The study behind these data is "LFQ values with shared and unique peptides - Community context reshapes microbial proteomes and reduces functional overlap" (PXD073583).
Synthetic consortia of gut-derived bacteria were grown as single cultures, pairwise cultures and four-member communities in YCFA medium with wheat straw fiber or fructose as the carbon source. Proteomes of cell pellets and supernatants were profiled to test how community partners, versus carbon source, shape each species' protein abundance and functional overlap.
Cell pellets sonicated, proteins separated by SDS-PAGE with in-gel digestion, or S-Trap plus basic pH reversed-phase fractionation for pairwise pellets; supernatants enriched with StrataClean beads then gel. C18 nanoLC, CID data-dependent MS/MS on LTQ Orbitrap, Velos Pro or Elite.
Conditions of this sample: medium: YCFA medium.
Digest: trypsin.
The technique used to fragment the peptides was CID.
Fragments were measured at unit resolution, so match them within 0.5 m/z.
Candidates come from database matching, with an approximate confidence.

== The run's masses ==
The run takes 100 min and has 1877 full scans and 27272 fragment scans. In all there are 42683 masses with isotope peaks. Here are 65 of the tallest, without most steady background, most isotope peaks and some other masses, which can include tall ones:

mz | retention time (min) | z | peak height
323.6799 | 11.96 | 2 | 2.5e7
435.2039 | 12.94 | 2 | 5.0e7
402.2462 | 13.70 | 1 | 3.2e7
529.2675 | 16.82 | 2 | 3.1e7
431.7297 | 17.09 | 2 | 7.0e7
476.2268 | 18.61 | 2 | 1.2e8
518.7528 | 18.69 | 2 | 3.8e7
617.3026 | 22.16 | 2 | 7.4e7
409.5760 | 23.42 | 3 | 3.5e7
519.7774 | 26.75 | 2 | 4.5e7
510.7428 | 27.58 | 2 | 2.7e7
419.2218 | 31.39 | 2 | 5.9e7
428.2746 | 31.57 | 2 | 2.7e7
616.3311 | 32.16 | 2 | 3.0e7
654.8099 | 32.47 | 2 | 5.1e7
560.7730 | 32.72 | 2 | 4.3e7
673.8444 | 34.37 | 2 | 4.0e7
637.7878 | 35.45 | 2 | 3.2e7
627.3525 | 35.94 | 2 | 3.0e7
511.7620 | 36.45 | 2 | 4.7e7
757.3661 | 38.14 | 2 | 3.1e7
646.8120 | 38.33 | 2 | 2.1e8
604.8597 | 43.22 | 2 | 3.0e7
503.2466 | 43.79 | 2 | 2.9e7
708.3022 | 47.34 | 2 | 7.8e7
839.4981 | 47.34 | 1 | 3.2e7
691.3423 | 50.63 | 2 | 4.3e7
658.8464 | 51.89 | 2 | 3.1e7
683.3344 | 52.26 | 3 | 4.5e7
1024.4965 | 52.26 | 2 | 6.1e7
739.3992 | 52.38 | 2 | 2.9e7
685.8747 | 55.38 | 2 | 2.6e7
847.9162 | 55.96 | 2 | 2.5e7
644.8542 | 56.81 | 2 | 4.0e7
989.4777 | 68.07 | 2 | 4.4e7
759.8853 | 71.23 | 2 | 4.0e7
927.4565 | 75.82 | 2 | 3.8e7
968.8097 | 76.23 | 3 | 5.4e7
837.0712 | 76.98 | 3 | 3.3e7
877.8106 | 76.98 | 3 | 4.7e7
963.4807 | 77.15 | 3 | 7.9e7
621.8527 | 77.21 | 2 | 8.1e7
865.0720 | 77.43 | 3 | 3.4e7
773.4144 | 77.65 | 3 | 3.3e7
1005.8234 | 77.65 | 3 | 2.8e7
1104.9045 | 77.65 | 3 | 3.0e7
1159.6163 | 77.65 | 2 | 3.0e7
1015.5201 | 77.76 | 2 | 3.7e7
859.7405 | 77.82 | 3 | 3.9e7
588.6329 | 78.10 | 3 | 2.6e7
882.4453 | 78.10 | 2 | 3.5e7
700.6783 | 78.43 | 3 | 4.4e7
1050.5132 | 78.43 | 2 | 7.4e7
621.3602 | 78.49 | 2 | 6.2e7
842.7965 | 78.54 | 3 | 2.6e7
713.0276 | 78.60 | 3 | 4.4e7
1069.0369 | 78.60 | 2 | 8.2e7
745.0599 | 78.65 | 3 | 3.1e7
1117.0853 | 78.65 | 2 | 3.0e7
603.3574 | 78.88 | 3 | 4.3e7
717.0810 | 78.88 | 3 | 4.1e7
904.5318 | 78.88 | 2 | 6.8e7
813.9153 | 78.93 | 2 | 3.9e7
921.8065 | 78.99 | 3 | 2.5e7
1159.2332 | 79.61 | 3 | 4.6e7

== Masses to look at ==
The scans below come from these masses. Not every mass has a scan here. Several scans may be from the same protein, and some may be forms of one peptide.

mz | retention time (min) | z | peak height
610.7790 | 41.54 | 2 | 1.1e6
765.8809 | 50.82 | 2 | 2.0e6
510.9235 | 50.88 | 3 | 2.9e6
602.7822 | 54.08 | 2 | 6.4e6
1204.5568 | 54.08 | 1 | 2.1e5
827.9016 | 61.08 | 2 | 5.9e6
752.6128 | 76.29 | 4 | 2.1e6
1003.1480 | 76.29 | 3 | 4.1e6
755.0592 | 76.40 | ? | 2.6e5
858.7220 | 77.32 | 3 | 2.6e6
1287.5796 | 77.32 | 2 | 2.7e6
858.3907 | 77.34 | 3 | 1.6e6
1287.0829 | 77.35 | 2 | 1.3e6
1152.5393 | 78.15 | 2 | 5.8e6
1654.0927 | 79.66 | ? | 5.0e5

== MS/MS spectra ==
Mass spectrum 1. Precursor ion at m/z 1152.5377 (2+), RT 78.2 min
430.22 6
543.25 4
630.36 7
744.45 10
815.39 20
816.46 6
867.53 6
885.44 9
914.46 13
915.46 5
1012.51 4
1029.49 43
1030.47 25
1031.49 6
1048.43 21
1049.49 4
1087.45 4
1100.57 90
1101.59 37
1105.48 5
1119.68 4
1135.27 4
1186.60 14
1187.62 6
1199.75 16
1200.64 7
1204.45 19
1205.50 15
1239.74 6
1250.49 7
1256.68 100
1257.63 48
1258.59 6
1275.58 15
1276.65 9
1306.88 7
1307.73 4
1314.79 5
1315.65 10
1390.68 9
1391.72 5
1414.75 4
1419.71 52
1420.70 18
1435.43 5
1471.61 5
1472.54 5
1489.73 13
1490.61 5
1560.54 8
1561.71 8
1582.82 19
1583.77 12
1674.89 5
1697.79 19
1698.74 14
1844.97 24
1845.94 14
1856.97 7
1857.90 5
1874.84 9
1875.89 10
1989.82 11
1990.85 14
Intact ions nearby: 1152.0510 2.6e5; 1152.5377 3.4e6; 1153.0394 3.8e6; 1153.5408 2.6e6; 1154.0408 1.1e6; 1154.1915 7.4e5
Peptide matches:
- GDSSIFDYYGVADVANSIDPAK (0.99)
Fragment matches:
430.22 6 y4
543.25 4 y5
630.36 7 y6
744.45 10 y7
815.39 20 y8
816.46 6 y8 isotope
867.53 6 ?
885.44 9 b8
914.46 13 y9
915.46 5 y9 isotope
1012.51 4 y10-NH3
1029.49 43 y10
1030.47 25 ?
1031.49 6 ?
1048.43 21 b9
1049.49 4 b9 isotope
1087.45 4 b10-H2O
1100.57 90 y11
1101.59 37 y11 isotope
1105.48 5 b10
1119.68 4 ?
1135.27 4 ?
1186.60 14 b11-H2O
1187.62 6 b11-H2O isotope
1199.75 16 y12
1200.64 7 y12 isotope
1204.45 19 b11
1205.50 15 b11 isotope
1239.74 6 y13-NH3
1250.49 7 ?
1256.68 100 y13
1257.63 48 y13 isotope
1258.59 6 ?
1275.58 15 b12
1276.65 9 b12 isotope
1306.88 7 ?
1307.73 4 ?
1314.79 5 ?
1315.65 10 ?
1390.68 9 b13
1391.72 5 b13 isotope
1414.75 4 ?
1419.71 52 y14
1420.70 18 y14 isotope
1435.43 5 ?
1471.61 5 b14-H2O
1472.54 5 b14-H2O isotope
1489.73 13 b14
1490.61 5 b14 isotope
1560.54 8 b15
1561.71 8 b15 isotope
1582.82 19 y15
1583.77 12 y15 isotope
1674.89 5 b16
1697.79 19 y16
1698.74 14 y16 isotope
1844.97 24 y17
1845.94 14 y17 isotope
1856.97 7 b18-H2O
1857.90 5 ?
1874.84 9 b18
1875.89 10 b18 isotope
1989.82 11 b19
1990.85 14 b19 isotope

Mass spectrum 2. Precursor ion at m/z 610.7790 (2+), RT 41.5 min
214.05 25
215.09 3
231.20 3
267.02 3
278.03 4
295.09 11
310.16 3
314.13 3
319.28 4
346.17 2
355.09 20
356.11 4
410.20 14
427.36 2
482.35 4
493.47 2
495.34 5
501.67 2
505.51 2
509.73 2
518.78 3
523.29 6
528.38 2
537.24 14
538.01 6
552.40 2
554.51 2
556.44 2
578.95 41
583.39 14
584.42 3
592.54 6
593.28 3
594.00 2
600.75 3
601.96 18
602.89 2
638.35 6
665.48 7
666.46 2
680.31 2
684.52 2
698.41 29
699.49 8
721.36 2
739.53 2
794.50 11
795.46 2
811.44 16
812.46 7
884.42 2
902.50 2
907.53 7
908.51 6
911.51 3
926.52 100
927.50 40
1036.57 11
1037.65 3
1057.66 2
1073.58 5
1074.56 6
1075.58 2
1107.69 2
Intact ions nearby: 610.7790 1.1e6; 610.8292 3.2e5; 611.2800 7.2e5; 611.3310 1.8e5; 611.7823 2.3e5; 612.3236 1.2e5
Peptide matches:
- FM(ox)DLDTYTAK (0.99)
Fragment matches:
214.05 25 ?
215.09 3 ?
231.20 3 ?
267.02 3 ?
278.03 4 ?
295.09 11 b2
310.16 3 ?
314.13 3 ?
319.28 4 y3
346.17 2 ?
355.09 20 ?
356.11 4 ?
410.20 14 b3
427.36 2 ?
482.35 4 y4
493.47 2 ?
495.34 5 a4
501.67 2 ?
505.51 2 ?
509.73 2 ?
518.78 3 ?
523.29 6 b4
528.38 2 ?
537.24 14 y9++
538.01 6 ?
552.40 2 ?
554.51 2 ?
556.44 2 ?
578.95 41 ?
583.39 14 y5
584.42 3 y5 isotope
592.54 6 ?
593.28 3 ?
594.00 2 ?
600.75 3 ?
601.96 18 precursor-H2O++
602.89 2 ?
638.35 6 b5
665.48 7 ?
666.46 2 ?
680.31 2 y6-H2O
684.52 2 ?
698.41 29 y6
699.49 8 y6 isotope
721.36 2 b6-H2O
739.53 2 ?
794.50 11 y7-NH3
795.46 2 y7-NH3 isotope
811.44 16 y7
812.46 7 y7 isotope
884.42 2 b7-H2O
902.50 2 b7
907.53 7 ?
908.51 6 ?
911.51 3 ?
926.52 100 y8
927.50 40 y8 isotope
1036.57 11 ?
1037.65 3 ?
1057.66 2 ?
1073.58 5 y9
1074.56 6 b9
1075.58 2 b9 isotope
1107.69 2 ?

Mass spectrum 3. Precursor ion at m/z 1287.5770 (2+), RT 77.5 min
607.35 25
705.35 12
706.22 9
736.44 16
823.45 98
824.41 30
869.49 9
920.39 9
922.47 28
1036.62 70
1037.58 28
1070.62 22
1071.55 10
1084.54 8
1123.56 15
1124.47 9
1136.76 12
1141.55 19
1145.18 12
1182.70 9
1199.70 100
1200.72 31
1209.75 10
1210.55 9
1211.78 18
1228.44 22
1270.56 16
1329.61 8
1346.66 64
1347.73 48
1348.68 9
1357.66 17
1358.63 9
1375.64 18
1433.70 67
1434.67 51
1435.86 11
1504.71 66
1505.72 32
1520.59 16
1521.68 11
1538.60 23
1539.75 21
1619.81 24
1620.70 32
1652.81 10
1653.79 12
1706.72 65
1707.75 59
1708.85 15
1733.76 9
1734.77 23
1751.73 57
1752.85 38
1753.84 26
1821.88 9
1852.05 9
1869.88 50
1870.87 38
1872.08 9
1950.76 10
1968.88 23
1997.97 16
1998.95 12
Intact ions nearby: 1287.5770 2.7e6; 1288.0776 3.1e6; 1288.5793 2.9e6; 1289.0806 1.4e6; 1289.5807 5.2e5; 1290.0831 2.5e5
Peptide matches:
- VGEQYQYSDASFYNVSEFLN(deam)GR (0.90)
Fragment matches:
607.35 25 y5
705.35 12 b6
706.22 9 ?
736.44 16 y6
823.45 98 y7
824.41 30 y7 isotope
869.49 9 ?
920.39 9 ?
922.47 28 y8
1036.62 70 y9
1037.58 28 y9 isotope
1070.62 22 b9
1071.55 10 b9 isotope
1084.54 8 ?
1123.56 15 b10-H2O
1124.47 9 ?
1136.76 12 ?
1141.55 19 b10
1145.18 12 y19++
1182.70 9 ?
1199.70 100 y10
1200.72 31 y10 isotope
1209.75 10 y20++
1210.55 9 ?
1211.78 18 ?
1228.44 22 b11
1270.56 16 ?
1329.61 8 y11-NH3
1346.66 64 y11
1347.73 48 y11 isotope
1348.68 9 ?
1357.66 17 b12-H2O
1358.63 9 b12-H2O isotope
1375.64 18 b12
1433.70 67 y12
1434.67 51 y12 isotope
1435.86 11 ?
1504.71 66 y13
1505.72 32 y13 isotope
1520.59 16 b13-H2O
1521.68 11 ?
1538.60 23 b13
1539.75 21 b13 isotope
1619.81 24 y14
1620.70 32 ?
1652.81 10 b14
1653.79 12 b14 isotope
1706.72 65 y15
1707.75 59 y15 isotope
1708.85 15 ?
1733.76 9 b15-H2O
1734.77 23 b15-NH3
1751.73 57 b15
1752.85 38 b15 isotope
1753.84 26 ?
1821.88 9 b16-NH3
1852.05 9 ?
1869.88 50 y16
1870.87 38 y16 isotope
1872.08 9 ?
1950.76 10 b17-NH3
1968.88 23 ?
1997.97 16 y17
1998.95 12 y17 isotope

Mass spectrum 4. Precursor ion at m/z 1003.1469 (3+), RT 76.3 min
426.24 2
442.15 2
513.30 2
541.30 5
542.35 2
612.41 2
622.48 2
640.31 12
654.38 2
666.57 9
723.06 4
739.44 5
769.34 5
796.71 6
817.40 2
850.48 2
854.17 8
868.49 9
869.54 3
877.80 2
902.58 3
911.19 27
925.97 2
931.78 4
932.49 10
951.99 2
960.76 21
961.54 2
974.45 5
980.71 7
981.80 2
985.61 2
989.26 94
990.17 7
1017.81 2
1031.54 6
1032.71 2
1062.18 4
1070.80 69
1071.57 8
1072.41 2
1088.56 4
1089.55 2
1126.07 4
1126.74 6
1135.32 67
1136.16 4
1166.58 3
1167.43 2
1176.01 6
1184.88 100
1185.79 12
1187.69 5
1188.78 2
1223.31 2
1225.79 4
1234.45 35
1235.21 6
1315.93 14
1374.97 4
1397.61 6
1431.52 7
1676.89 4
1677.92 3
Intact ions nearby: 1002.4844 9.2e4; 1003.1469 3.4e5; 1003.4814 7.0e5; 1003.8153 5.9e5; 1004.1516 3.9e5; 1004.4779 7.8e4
Peptide matches:
- VDYYVVEYGVNDFLSNRPQADSTDIK (0.99)
Fragment matches:
426.24 2 ?
442.15 2 ?
513.30 2 ?
541.30 5 b4
542.35 2 b4 isotope
612.41 2 a5
622.48 2 ?
640.31 12 b5
654.38 2 ?
666.57 9 y12++
723.06 4 y13++
739.44 5 b6
769.34 5 ?
796.71 6 y14++
817.40 2 ?
850.48 2 ?
854.17 8 y15++
868.49 9 b7
869.54 3 b7 isotope
877.80 2 ?
902.58 3 ?
911.19 27 y16++
925.97 2 ?
931.78 4 ?
932.49 10 ?
951.99 2 ?
960.76 21 y17++
961.54 2 ?
974.45 5 y9
980.71 7 ?
981.80 2 ?
985.61 2 ?
989.26 94 y18++
990.17 7 ?
1017.81 2 ?
1031.54 6 b8
1032.71 2 b8 isotope
1062.18 4 ?
1070.80 69 y19++
1071.57 8 ?
1072.41 2 ?
1088.56 4 b9
1089.55 2 b9 isotope
1126.07 4 ?
1126.74 6 ?
1135.32 67 y20++
1136.16 4 ?
1166.58 3 ?
1167.43 2 ?
1176.01 6 ?
1184.88 100 y21++
1185.79 12 ?
1187.69 5 b10
1188.78 2 b10 isotope
1223.31 2 b21++
1225.79 4 ?
1234.45 35 y22++
1235.21 6 ?
1315.93 14 y23++
1374.97 4 b24++
1397.61 6 ?
1431.52 7 b25++
1676.89 4 b14
1677.92 3 b14 isotope

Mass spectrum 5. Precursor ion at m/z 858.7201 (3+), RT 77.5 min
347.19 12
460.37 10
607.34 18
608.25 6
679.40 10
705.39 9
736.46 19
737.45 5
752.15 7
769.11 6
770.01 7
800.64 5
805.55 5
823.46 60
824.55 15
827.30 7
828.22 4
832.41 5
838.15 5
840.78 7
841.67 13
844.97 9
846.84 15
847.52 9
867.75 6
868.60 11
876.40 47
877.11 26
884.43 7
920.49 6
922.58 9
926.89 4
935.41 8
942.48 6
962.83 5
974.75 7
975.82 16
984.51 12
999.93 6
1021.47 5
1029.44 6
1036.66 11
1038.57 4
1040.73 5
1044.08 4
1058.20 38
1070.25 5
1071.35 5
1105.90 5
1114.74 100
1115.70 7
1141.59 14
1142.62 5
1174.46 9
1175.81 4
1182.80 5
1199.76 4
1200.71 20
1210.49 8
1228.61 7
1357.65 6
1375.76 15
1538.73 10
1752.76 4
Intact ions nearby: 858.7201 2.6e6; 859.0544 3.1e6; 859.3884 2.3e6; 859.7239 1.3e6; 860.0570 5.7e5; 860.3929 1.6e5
The same neutral mass as scan 3, in a different charge state and at about the same time. Shared peaks include that scan's b12, b13, y5, y6, y7, y8, y9 and y10.
Peptide matches:
- VGEQYQYSDASFYNVSEFLN(deam)GR (0.95)
Fragment matches:
347.19 12 y3
460.37 10 y4
607.34 18 y5
608.25 6 y5 isotope
679.40 10 b12-H2O++
705.39 9 b6
736.46 19 y6
737.45 5 y6 isotope
752.15 7 ?
769.11 6 ?
770.01 7 b13++
800.64 5 ?
805.55 5 y7-H2O
823.46 60 y7
824.55 15 y7 isotope
827.30 7 ?
828.22 4 ?
832.41 5 ?
838.15 5 ?
840.78 7 ?
841.67 13 ?
844.97 9 y15-H2O++
846.84 15 ?
847.52 9 ?
867.75 6 ?
868.60 11 b7
876.40 47 b15++
877.11 26 ?
884.43 7 ?
920.49 6 ?
922.58 9 y8
926.89 4 ?
935.41 8 y16++
942.48 6 ?
962.83 5 ?
974.75 7 ?
975.82 16 ?
984.51 12 b17++
999.93 6 ?
1021.47 5 ?
1029.44 6 ?
1036.66 11 y9
1038.57 4 ?
1040.73 5 ?
1044.08 4 ?
1058.20 38 b18++
1070.25 5 ?
1071.35 5 ?
1105.90 5 ?
1114.74 100 b19++
1115.70 7 ?
1141.59 14 b10
1142.62 5 b10 isotope
1174.46 9 ?
1175.81 4 ?
1182.80 5 ?
1199.76 4 y10
1200.71 20 b21++ or y20-H2O++
1210.49 8 b11-H2O
1228.61 7 b11
1357.65 6 b12-H2O
1375.76 15 b12
1538.73 10 b13
1752.76 4 ?

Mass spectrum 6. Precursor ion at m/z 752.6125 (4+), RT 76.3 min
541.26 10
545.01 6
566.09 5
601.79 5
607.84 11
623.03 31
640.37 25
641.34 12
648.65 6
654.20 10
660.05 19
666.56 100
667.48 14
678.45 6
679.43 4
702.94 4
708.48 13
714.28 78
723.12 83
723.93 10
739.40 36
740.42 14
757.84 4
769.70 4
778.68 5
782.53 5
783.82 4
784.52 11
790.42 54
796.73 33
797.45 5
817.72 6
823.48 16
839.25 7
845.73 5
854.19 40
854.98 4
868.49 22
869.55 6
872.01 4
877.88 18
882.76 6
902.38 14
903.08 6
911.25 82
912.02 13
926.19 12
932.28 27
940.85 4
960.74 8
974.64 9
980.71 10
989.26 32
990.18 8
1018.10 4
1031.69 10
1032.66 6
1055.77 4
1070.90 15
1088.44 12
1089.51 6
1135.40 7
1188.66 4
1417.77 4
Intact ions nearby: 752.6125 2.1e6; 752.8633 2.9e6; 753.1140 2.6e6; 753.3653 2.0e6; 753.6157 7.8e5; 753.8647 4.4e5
The same neutral mass as scan 4, in a different charge state and at about the same time. The peaks in common include that scan's y13++, y14++, y15++, y16++, y17++, y18++, y19++ and y20++.
Peptide matches:
- VDYYVVEYGVNDFLSNRPQADSTDIK (0.99)
Fragment matches:
541.26 10 b4
545.01 6 ?
566.09 5 ?
601.79 5 ?
607.84 11 y16+++
623.03 31 y11++
640.37 25 b5
641.34 12 b5 isotope
648.65 6 ?
654.20 10 ?
660.05 19 y18+++
666.56 100 y12++
667.48 14 ?
678.45 6 y6
679.43 4 ?
702.94 4 ?
708.48 13 ?
714.28 78 y19+++
723.12 83 y13++
723.93 10 ?
739.40 36 b6
740.42 14 b6 isotope
757.84 4 ?
769.70 4 ?
778.68 5 ?
782.53 5 b13++
783.82 4 ?
784.52 11 ?
790.42 54 y21+++
796.73 33 y14++
797.45 5 ?
817.72 6 ?
823.48 16 y22+++
839.25 7 ?
845.73 5 ?
854.19 40 y15++
854.98 4 ?
868.49 22 b7
869.55 6 b7 isotope
872.01 4 ?
877.88 18 y23+++
882.76 6 ?
902.38 14 ?
903.08 6 ?
911.25 82 y16++
912.02 13 ?
926.19 12 ?
932.28 27 ?
940.85 4 ?
960.74 8 y17++
974.64 9 y9
980.71 10 ?
989.26 32 y18++
990.18 8 ?
1018.10 4 ?
1031.69 10 ?
1032.66 6 ?
1055.77 4 ?
1070.90 15 y19++
1088.44 12 b9
1089.51 6 b9 isotope
1135.40 7 y20++
1188.66 4 ?
1417.77 4 ?

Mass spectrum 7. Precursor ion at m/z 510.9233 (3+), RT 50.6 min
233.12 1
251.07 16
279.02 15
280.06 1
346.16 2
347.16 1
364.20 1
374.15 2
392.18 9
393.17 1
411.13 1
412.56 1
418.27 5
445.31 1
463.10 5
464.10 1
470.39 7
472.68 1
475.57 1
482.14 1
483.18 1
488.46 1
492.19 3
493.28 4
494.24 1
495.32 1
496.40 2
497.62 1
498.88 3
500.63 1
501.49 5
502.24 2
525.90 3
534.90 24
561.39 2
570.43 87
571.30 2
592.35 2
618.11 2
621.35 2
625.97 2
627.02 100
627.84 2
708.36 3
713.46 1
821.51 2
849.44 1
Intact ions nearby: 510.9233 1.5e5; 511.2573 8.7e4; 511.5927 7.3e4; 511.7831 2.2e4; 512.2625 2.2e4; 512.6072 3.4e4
Peptide matches:
- DYLAEDGIHLTQR (0.99)
Fragment matches:
233.12 1 ?
251.07 16 a2
279.02 15 b2
280.06 1 ?
346.16 2 ?
347.16 1 ?
364.20 1 ?
374.15 2 ?
392.18 9 b3
393.17 1 b3 isotope
411.13 1 ?
412.56 1 ?
418.27 5 y11+++
445.31 1 ?
463.10 5 b4
464.10 1 b4 isotope
470.39 7 y8++
472.68 1 ?
475.57 1 ?
482.14 1 ?
483.18 1 ?
488.46 1 ?
492.19 3 ?
493.28 4 ?
494.24 1 ?
495.32 1 ?
496.40 2 ?
497.62 1 ?
498.88 3 b9-H2O++
500.63 1 ?
501.49 5 ?
502.24 2 ?
525.90 3 y9-H2O++
534.90 24 y9++
561.39 2 y10-H2O++
570.43 87 y10++
571.30 2 ?
592.35 2 ?
618.11 2 ?
621.35 2 ?
625.97 2 ?
627.02 100 y11++
627.84 2 ?
708.36 3 y12++
713.46 1 ?
821.51 2 ?
849.44 1 ?

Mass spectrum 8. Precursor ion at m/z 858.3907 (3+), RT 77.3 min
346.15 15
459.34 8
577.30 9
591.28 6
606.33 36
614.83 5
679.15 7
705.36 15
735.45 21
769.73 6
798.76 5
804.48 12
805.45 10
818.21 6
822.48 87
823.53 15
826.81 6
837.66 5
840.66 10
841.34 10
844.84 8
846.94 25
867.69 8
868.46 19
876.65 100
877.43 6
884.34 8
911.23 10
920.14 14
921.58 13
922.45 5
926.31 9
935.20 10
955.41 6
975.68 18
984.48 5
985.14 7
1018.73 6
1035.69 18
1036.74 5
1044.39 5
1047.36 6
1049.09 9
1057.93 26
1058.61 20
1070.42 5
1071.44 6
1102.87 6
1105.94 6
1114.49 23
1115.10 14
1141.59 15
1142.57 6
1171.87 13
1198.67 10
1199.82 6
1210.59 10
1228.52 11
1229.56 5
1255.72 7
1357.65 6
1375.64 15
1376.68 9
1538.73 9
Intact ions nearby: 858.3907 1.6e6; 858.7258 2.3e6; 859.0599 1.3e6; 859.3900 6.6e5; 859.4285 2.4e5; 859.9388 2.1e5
Against scan 5, the neutral mass is about 0.99 Da lighter. Shared peaks include scan 5's b11, b12, b13, b15++, b17++, b18++, b19++ and y16++.
Peptide matches:
- VGEQYQYSDASFYNVSEFLNGR (0.99)
Fragment matches:
346.15 15 y3
459.34 8 y4
577.30 9 b5
591.28 6 ?
606.33 36 y5
614.83 5 b11++
679.15 7 ?
705.36 15 b6
735.45 21 y6
769.73 6 ?
798.76 5 ?
804.48 12 y7-H2O
805.45 10 ?
818.21 6 ?
822.48 87 y7
823.53 15 y7 isotope
826.81 6 ?
837.66 5 ?
840.66 10 ?
841.34 10 ?
844.84 8 ?
846.94 25 ?
867.69 8 b15-H2O++
868.46 19 b7
876.65 100 b15++
877.43 6 ?
884.34 8 ?
911.23 10 b16-H2O++
920.14 14 b16++
921.58 13 y8
922.45 5 y8 isotope
926.31 9 ?
935.20 10 y16++
955.41 6 b8
975.68 18 b17-H2O++
984.48 5 b17++
985.14 7 ?
1018.73 6 ?
1035.69 18 y9
1036.74 5 y9 isotope
1044.39 5 ?
1047.36 6 ?
1049.09 9 b18-H2O++
1057.93 26 b18++
1058.61 20 ?
1070.42 5 b9
1071.44 6 ?
1102.87 6 ?
1105.94 6 ?
1114.49 23 b19++
1115.10 14 ?
1141.59 15 b10
1142.57 6 b10 isotope
1171.87 13 b20++
1198.67 10 y10
1199.82 6 y10 isotope
1210.59 10 b11-H2O
1228.52 11 b11
1229.56 5 b11 isotope
1255.72 7 ?
1357.65 6 b12-H2O
1375.64 15 b12
1376.68 9 b12 isotope
1538.73 9 b13

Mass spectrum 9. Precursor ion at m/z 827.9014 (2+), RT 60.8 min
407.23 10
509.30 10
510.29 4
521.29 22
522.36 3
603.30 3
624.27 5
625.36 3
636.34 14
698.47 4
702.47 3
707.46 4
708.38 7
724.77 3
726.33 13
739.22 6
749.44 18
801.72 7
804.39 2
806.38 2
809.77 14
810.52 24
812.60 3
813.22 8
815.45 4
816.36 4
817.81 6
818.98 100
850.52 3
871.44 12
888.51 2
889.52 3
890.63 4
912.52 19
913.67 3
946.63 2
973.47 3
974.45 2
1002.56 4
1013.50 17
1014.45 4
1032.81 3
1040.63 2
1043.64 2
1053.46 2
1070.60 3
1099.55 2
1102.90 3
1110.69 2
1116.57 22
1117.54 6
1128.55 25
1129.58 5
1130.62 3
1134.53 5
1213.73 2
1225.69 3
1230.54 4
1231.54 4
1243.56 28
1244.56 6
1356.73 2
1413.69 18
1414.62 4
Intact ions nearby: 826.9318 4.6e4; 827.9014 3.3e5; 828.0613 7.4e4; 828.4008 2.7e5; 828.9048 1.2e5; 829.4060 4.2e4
Peptide matches:
- QLGLDDTYLDNPYK (0.99)
Fragment matches:
407.23 10 y3
509.30 10 b5-H2O
510.29 4 ?
521.29 22 y4
522.36 3 y4 isotope
603.30 3 ?
624.27 5 b6-H2O
625.36 3 ?
636.34 14 y5
698.47 4 ?
702.47 3 ?
707.46 4 y12++
708.38 7 ?
724.77 3 ?
726.33 13 b7-NH3
739.22 6 ?
749.44 18 y6
801.72 7 ?
804.39 2 ?
806.38 2 ?
809.77 14 ?
810.52 24 ?
812.60 3 ?
813.22 8 ?
815.45 4 ?
816.36 4 ?
817.81 6 ?
818.98 100 precursor-H2O++
850.52 3 ?
871.44 12 ?
888.51 2 b8-H2O
889.52 3 ?
890.63 4 ?
912.52 19 y7
913.67 3 y7 isotope
946.63 2 ?
973.47 3 ?
974.45 2 ?
1002.56 4 b9-NH3
1013.50 17 y8
1014.45 4 y8 isotope
1032.81 3 ?
1040.63 2 ?
1043.64 2 ?
1053.46 2 ?
1070.60 3 ?
1099.55 2 ?
1102.90 3 ?
1110.69 2 ?
1116.57 22 b10-H2O
1117.54 6 ?
1128.55 25 y9
1129.58 5 y9 isotope
1130.62 3 ?
1134.53 5 b10
1213.73 2 ?
1225.69 3 ?
1230.54 4 b11-H2O
1231.54 4 ?
1243.56 28 y10
1244.56 6 y10 isotope
1356.73 2 y11
1413.69 18 y12
1414.62 4 y12 isotope

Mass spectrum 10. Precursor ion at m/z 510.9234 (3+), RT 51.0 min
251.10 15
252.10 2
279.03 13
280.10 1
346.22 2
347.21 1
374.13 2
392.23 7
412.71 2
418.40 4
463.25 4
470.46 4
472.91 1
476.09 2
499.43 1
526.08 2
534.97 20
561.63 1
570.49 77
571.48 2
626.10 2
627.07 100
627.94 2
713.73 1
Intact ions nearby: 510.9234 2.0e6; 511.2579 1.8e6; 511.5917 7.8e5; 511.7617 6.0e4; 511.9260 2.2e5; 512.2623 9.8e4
Same precursor as scan 7 and at about the same time. Recurring here: scan 7's b2, b3, b4, y8++, y9++, y10++, y11++ and y11+++.
Peptide matches:
- DYLAEDGIHLTQR (0.90)
Fragment matches:
251.10 15 a2
252.10 2 ?
279.03 13 b2
280.10 1 ?
346.22 2 ?
347.21 1 ?
374.13 2 ?
392.23 7 b3
412.71 2 ?
418.40 4 y11+++
463.25 4 b4
470.46 4 y8++
472.91 1 ?
476.09 2 ?
499.43 1 ?
526.08 2 ?
534.97 20 y9++
561.63 1 ?
570.49 77 y10++
571.48 2 ?
626.10 2 ?
627.07 100 y11++
627.94 2 ?
713.73 1 ?

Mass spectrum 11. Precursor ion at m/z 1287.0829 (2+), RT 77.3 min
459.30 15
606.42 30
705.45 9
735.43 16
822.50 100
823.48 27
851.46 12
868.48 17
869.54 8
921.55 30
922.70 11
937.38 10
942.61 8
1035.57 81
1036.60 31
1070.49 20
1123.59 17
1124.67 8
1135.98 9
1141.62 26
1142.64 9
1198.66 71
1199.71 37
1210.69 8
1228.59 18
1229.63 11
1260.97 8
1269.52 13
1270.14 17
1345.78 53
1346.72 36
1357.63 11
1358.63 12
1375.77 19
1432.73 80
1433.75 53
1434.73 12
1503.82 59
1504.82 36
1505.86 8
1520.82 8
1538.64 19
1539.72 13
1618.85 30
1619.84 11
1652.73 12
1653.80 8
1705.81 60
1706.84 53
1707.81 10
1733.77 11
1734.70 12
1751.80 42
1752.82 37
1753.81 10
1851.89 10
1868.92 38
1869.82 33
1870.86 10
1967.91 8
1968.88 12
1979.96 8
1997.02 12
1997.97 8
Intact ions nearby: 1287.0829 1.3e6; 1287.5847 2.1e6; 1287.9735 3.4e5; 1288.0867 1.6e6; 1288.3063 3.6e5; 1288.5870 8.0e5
Same neutral mass as scan 8, in a different charge state and at about the same time. Recurring here: that scan's b13, y4, y5, y6, y7, y8, y9 and y10.
Peptide matches:
- VGEQYQYSDASFYNVSEFLNGR (0.99)
Fragment matches:
459.30 15 y4
606.42 30 y5
705.45 9 b6
735.43 16 y6
822.50 100 y7
823.48 27 y7 isotope
851.46 12 b7-NH3
868.48 17 b7
869.54 8 b7 isotope
921.55 30 y8
922.70 11 y8 isotope
937.38 10 b8-H2O
942.61 8 ?
1035.57 81 y9
1036.60 31 y9 isotope
1070.49 20 b9
1123.59 17 b10-H2O
1124.67 8 b10-H2O isotope
1135.98 9 ?
1141.62 26 b10
1142.64 9 b10 isotope
1198.66 71 y10
1199.71 37 y10 isotope
1210.69 8 b11-H2O
1228.59 18 b11
1229.63 11 b11 isotope
1260.97 8 ?
1269.52 13 ?
1270.14 17 ?
1345.78 53 y11
1346.72 36 y11 isotope
1357.63 11 b12-H2O
1358.63 12 b12-NH3
1375.77 19 b12
1432.73 80 y12
1433.75 53 y12 isotope
1434.73 12 ?
1503.82 59 y13
1504.82 36 y13 isotope
1505.86 8 ?
1520.82 8 ?
1538.64 19 b13
1539.72 13 b13 isotope
1618.85 30 y14
1619.84 11 y14 isotope
1652.73 12 b14
1653.80 8 b14 isotope
1705.81 60 y15
1706.84 53 y15 isotope
1707.81 10 ?
1733.77 11 b15-H2O
1734.70 12 b15-H2O isotope
1751.80 42 b15
1752.82 37 b15 isotope
1753.81 10 ?
1851.89 10 y16-NH3
1868.92 38 y16
1869.82 33 y16 isotope
1870.86 10 ?
1967.91 8 b17
1968.88 12 b17 isotope
1979.96 8 y17-NH3
1997.02 12 y17
1997.97 8 y17 isotope

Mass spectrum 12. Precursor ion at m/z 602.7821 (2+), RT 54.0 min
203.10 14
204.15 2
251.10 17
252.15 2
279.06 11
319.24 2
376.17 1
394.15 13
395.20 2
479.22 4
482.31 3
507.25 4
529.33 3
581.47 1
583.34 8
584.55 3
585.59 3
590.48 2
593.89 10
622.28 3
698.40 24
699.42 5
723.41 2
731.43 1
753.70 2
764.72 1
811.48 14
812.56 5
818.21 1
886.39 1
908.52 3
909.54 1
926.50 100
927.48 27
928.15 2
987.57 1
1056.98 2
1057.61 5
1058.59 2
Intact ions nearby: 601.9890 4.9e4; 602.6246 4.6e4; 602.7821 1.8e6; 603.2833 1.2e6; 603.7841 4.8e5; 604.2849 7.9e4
Compared with scan 2, the neutral mass is about 15.99 Da lighter. The peaks in common include scan 2's y3, y4, y5, y6, y7 and y8. Moved by the same mass: that scan's b2 to 279.06, b3 to 394.15, b4 to 507.25, b5 to 622.28, b7 to 886.39.
Peptide matches:
- FMDLDTYTAK (0.99)
Fragment matches:
203.10 14 ?
204.15 2 ?
251.10 17 a2
252.15 2 ?
279.06 11 b2
319.24 2 y3
376.17 1 b3-H2O
394.15 13 b3
395.20 2 b3 isotope
479.22 4 a4
482.31 3 y4
507.25 4 b4
529.33 3 y9++
581.47 1 ?
583.34 8 y5
584.55 3 ?
585.59 3 ?
590.48 2 ?
593.89 10 precursor-H2O++
622.28 3 b5
698.40 24 y6
699.42 5 y6 isotope
723.41 2 ?
731.43 1 ?
753.70 2 ?
764.72 1 ?
811.48 14 y7
812.56 5 y7 isotope
818.21 1 ?
886.39 1 b7
908.52 3 y8-H2O
909.54 1 ?
926.50 100 y8
927.48 27 y8 isotope
928.15 2 ?
987.57 1 ?
1056.98 2 ?
1057.61 5 y9
1058.59 2 ?

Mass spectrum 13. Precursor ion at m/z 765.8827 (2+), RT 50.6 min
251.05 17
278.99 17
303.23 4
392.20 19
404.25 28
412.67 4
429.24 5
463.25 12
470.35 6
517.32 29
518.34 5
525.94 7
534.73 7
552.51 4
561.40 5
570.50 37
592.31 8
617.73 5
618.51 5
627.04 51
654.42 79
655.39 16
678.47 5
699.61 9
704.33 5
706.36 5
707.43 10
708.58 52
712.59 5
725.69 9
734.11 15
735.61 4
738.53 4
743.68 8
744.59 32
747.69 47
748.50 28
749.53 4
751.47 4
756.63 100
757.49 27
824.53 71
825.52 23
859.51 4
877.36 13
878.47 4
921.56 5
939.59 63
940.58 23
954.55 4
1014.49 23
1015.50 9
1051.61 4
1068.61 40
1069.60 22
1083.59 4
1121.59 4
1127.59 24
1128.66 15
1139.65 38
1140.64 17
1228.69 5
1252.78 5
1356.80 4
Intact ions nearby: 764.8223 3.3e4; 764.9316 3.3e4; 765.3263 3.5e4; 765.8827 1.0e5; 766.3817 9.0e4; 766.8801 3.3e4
The same neutral mass as scan 10, in a different charge state and at about the same time. Recurring here: scan 10's b2, b3, b4, y8++, y9++, y10++ and y11++.
Peptide matches:
- DYLAEDGIHLTQR (0.99)
Fragment matches:
251.05 17 a2
278.99 17 b2
303.23 4 y2
392.20 19 b3
404.25 28 y3
412.67 4 ?
429.24 5 ?
463.25 12 b4
470.35 6 y8++
517.32 29 y4
518.34 5 y4 isotope
525.94 7 ?
534.73 7 y9++
552.51 4 ?
561.40 5 y10-H2O++
570.50 37 y10++
592.31 8 b5
617.73 5 ?
618.51 5 ?
627.04 51 y11++
654.42 79 y5
655.39 16 y5 isotope
678.47 5 ?
699.61 9 y12-H2O++
704.33 5 ?
706.36 5 ?
707.43 10 b6
708.58 52 y12++
712.59 5 ?
725.69 9 ?
734.11 15 ?
735.61 4 ?
738.53 4 ?
743.68 8 ?
744.59 32 ?
747.69 47 ?
748.50 28 ?
749.53 4 ?
751.47 4 ?
756.63 100 precursor-H2O++
757.49 27 ?
824.53 71 y7
825.52 23 y7 isotope
859.51 4 b8-H2O
877.36 13 b8
878.47 4 b8 isotope
921.56 5 y8-H2O
939.59 63 y8
940.58 23 y8 isotope
954.55 4 ?
1014.49 23 b9
1015.50 9 b9 isotope
1051.61 4 y9-NH3
1068.61 40 y9
1069.60 22 y9 isotope
1083.59 4 ?
1121.59 4 y10-H2O
1127.59 24 b10
1128.66 15 b10 isotope
1139.65 38 y10
1140.64 17 y10 isotope
1228.69 5 b11
1252.78 5 y11
1356.80 4 b12

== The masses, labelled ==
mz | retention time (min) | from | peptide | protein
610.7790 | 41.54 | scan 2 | FM(ox)DLDTYTAK | GDSL-like Lipase/Acylhydrolase (A0A1M6A4P7)
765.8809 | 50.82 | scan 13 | DYLAEDGIHLTQR | GDSL-like Lipase/Acylhydrolase (A0A1M6A4P7)
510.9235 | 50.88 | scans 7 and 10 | DYLAEDGIHLTQR | GDSL-like Lipase/Acylhydrolase (A0A1M6A4P7)
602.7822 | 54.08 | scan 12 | FMDLDTYTAK | GDSL-like Lipase/Acylhydrolase (A0A1M6A4P7)
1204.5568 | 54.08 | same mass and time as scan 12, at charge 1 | FMDLDTYTAK | GDSL-like Lipase/Acylhydrolase (A0A1M6A4P7)
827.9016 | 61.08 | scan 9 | QLGLDDTYLDNPYK | GDSL-like Lipase/Acylhydrolase (A0A1M6A4P7)
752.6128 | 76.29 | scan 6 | VDYYVVEYGVNDFLSNRPQADSTDIK | GDSL-like Lipase/Acylhydrolase (A0A1M6A4P7)
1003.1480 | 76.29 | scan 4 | VDYYVVEYGVNDFLSNRPQADSTDIK | GDSL-like Lipase/Acylhydrolase (A0A1M6A4P7)
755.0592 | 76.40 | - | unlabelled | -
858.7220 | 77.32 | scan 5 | VGEQYQYSDASFYNVSEFLN(deam)GR | GDSL-like Lipase/Acylhydrolase (A0A1M6A4P7)
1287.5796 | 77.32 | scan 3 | VGEQYQYSDASFYNVSEFLN(deam)GR | GDSL-like Lipase/Acylhydrolase (A0A1M6A4P7)
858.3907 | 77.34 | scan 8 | VGEQYQYSDASFYNVSEFLNGR | GDSL-like Lipase/Acylhydrolase (A0A1M6A4P7)
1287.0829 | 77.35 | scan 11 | VGEQYQYSDASFYNVSEFLNGR | GDSL-like Lipase/Acylhydrolase (A0A1M6A4P7)
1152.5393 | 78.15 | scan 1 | GDSSIFDYYGVADVANSIDPAK | GDSL-like Lipase/Acylhydrolase (A0A1M6A4P7)
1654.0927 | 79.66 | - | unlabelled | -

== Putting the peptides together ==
- Scans 1, 2, 3, 4, 5, 6, 7, 8, 9, 10, 11, 12 and 13: 6 peptides of GDSL-like Lipase/Acylhydrolase (SAMN02745229_02877, A0A1M6A4P7, Butyrivibrio fibrisolvens). These scans cover residues 147-216, 298-320 and 336-349 of its 353 residues.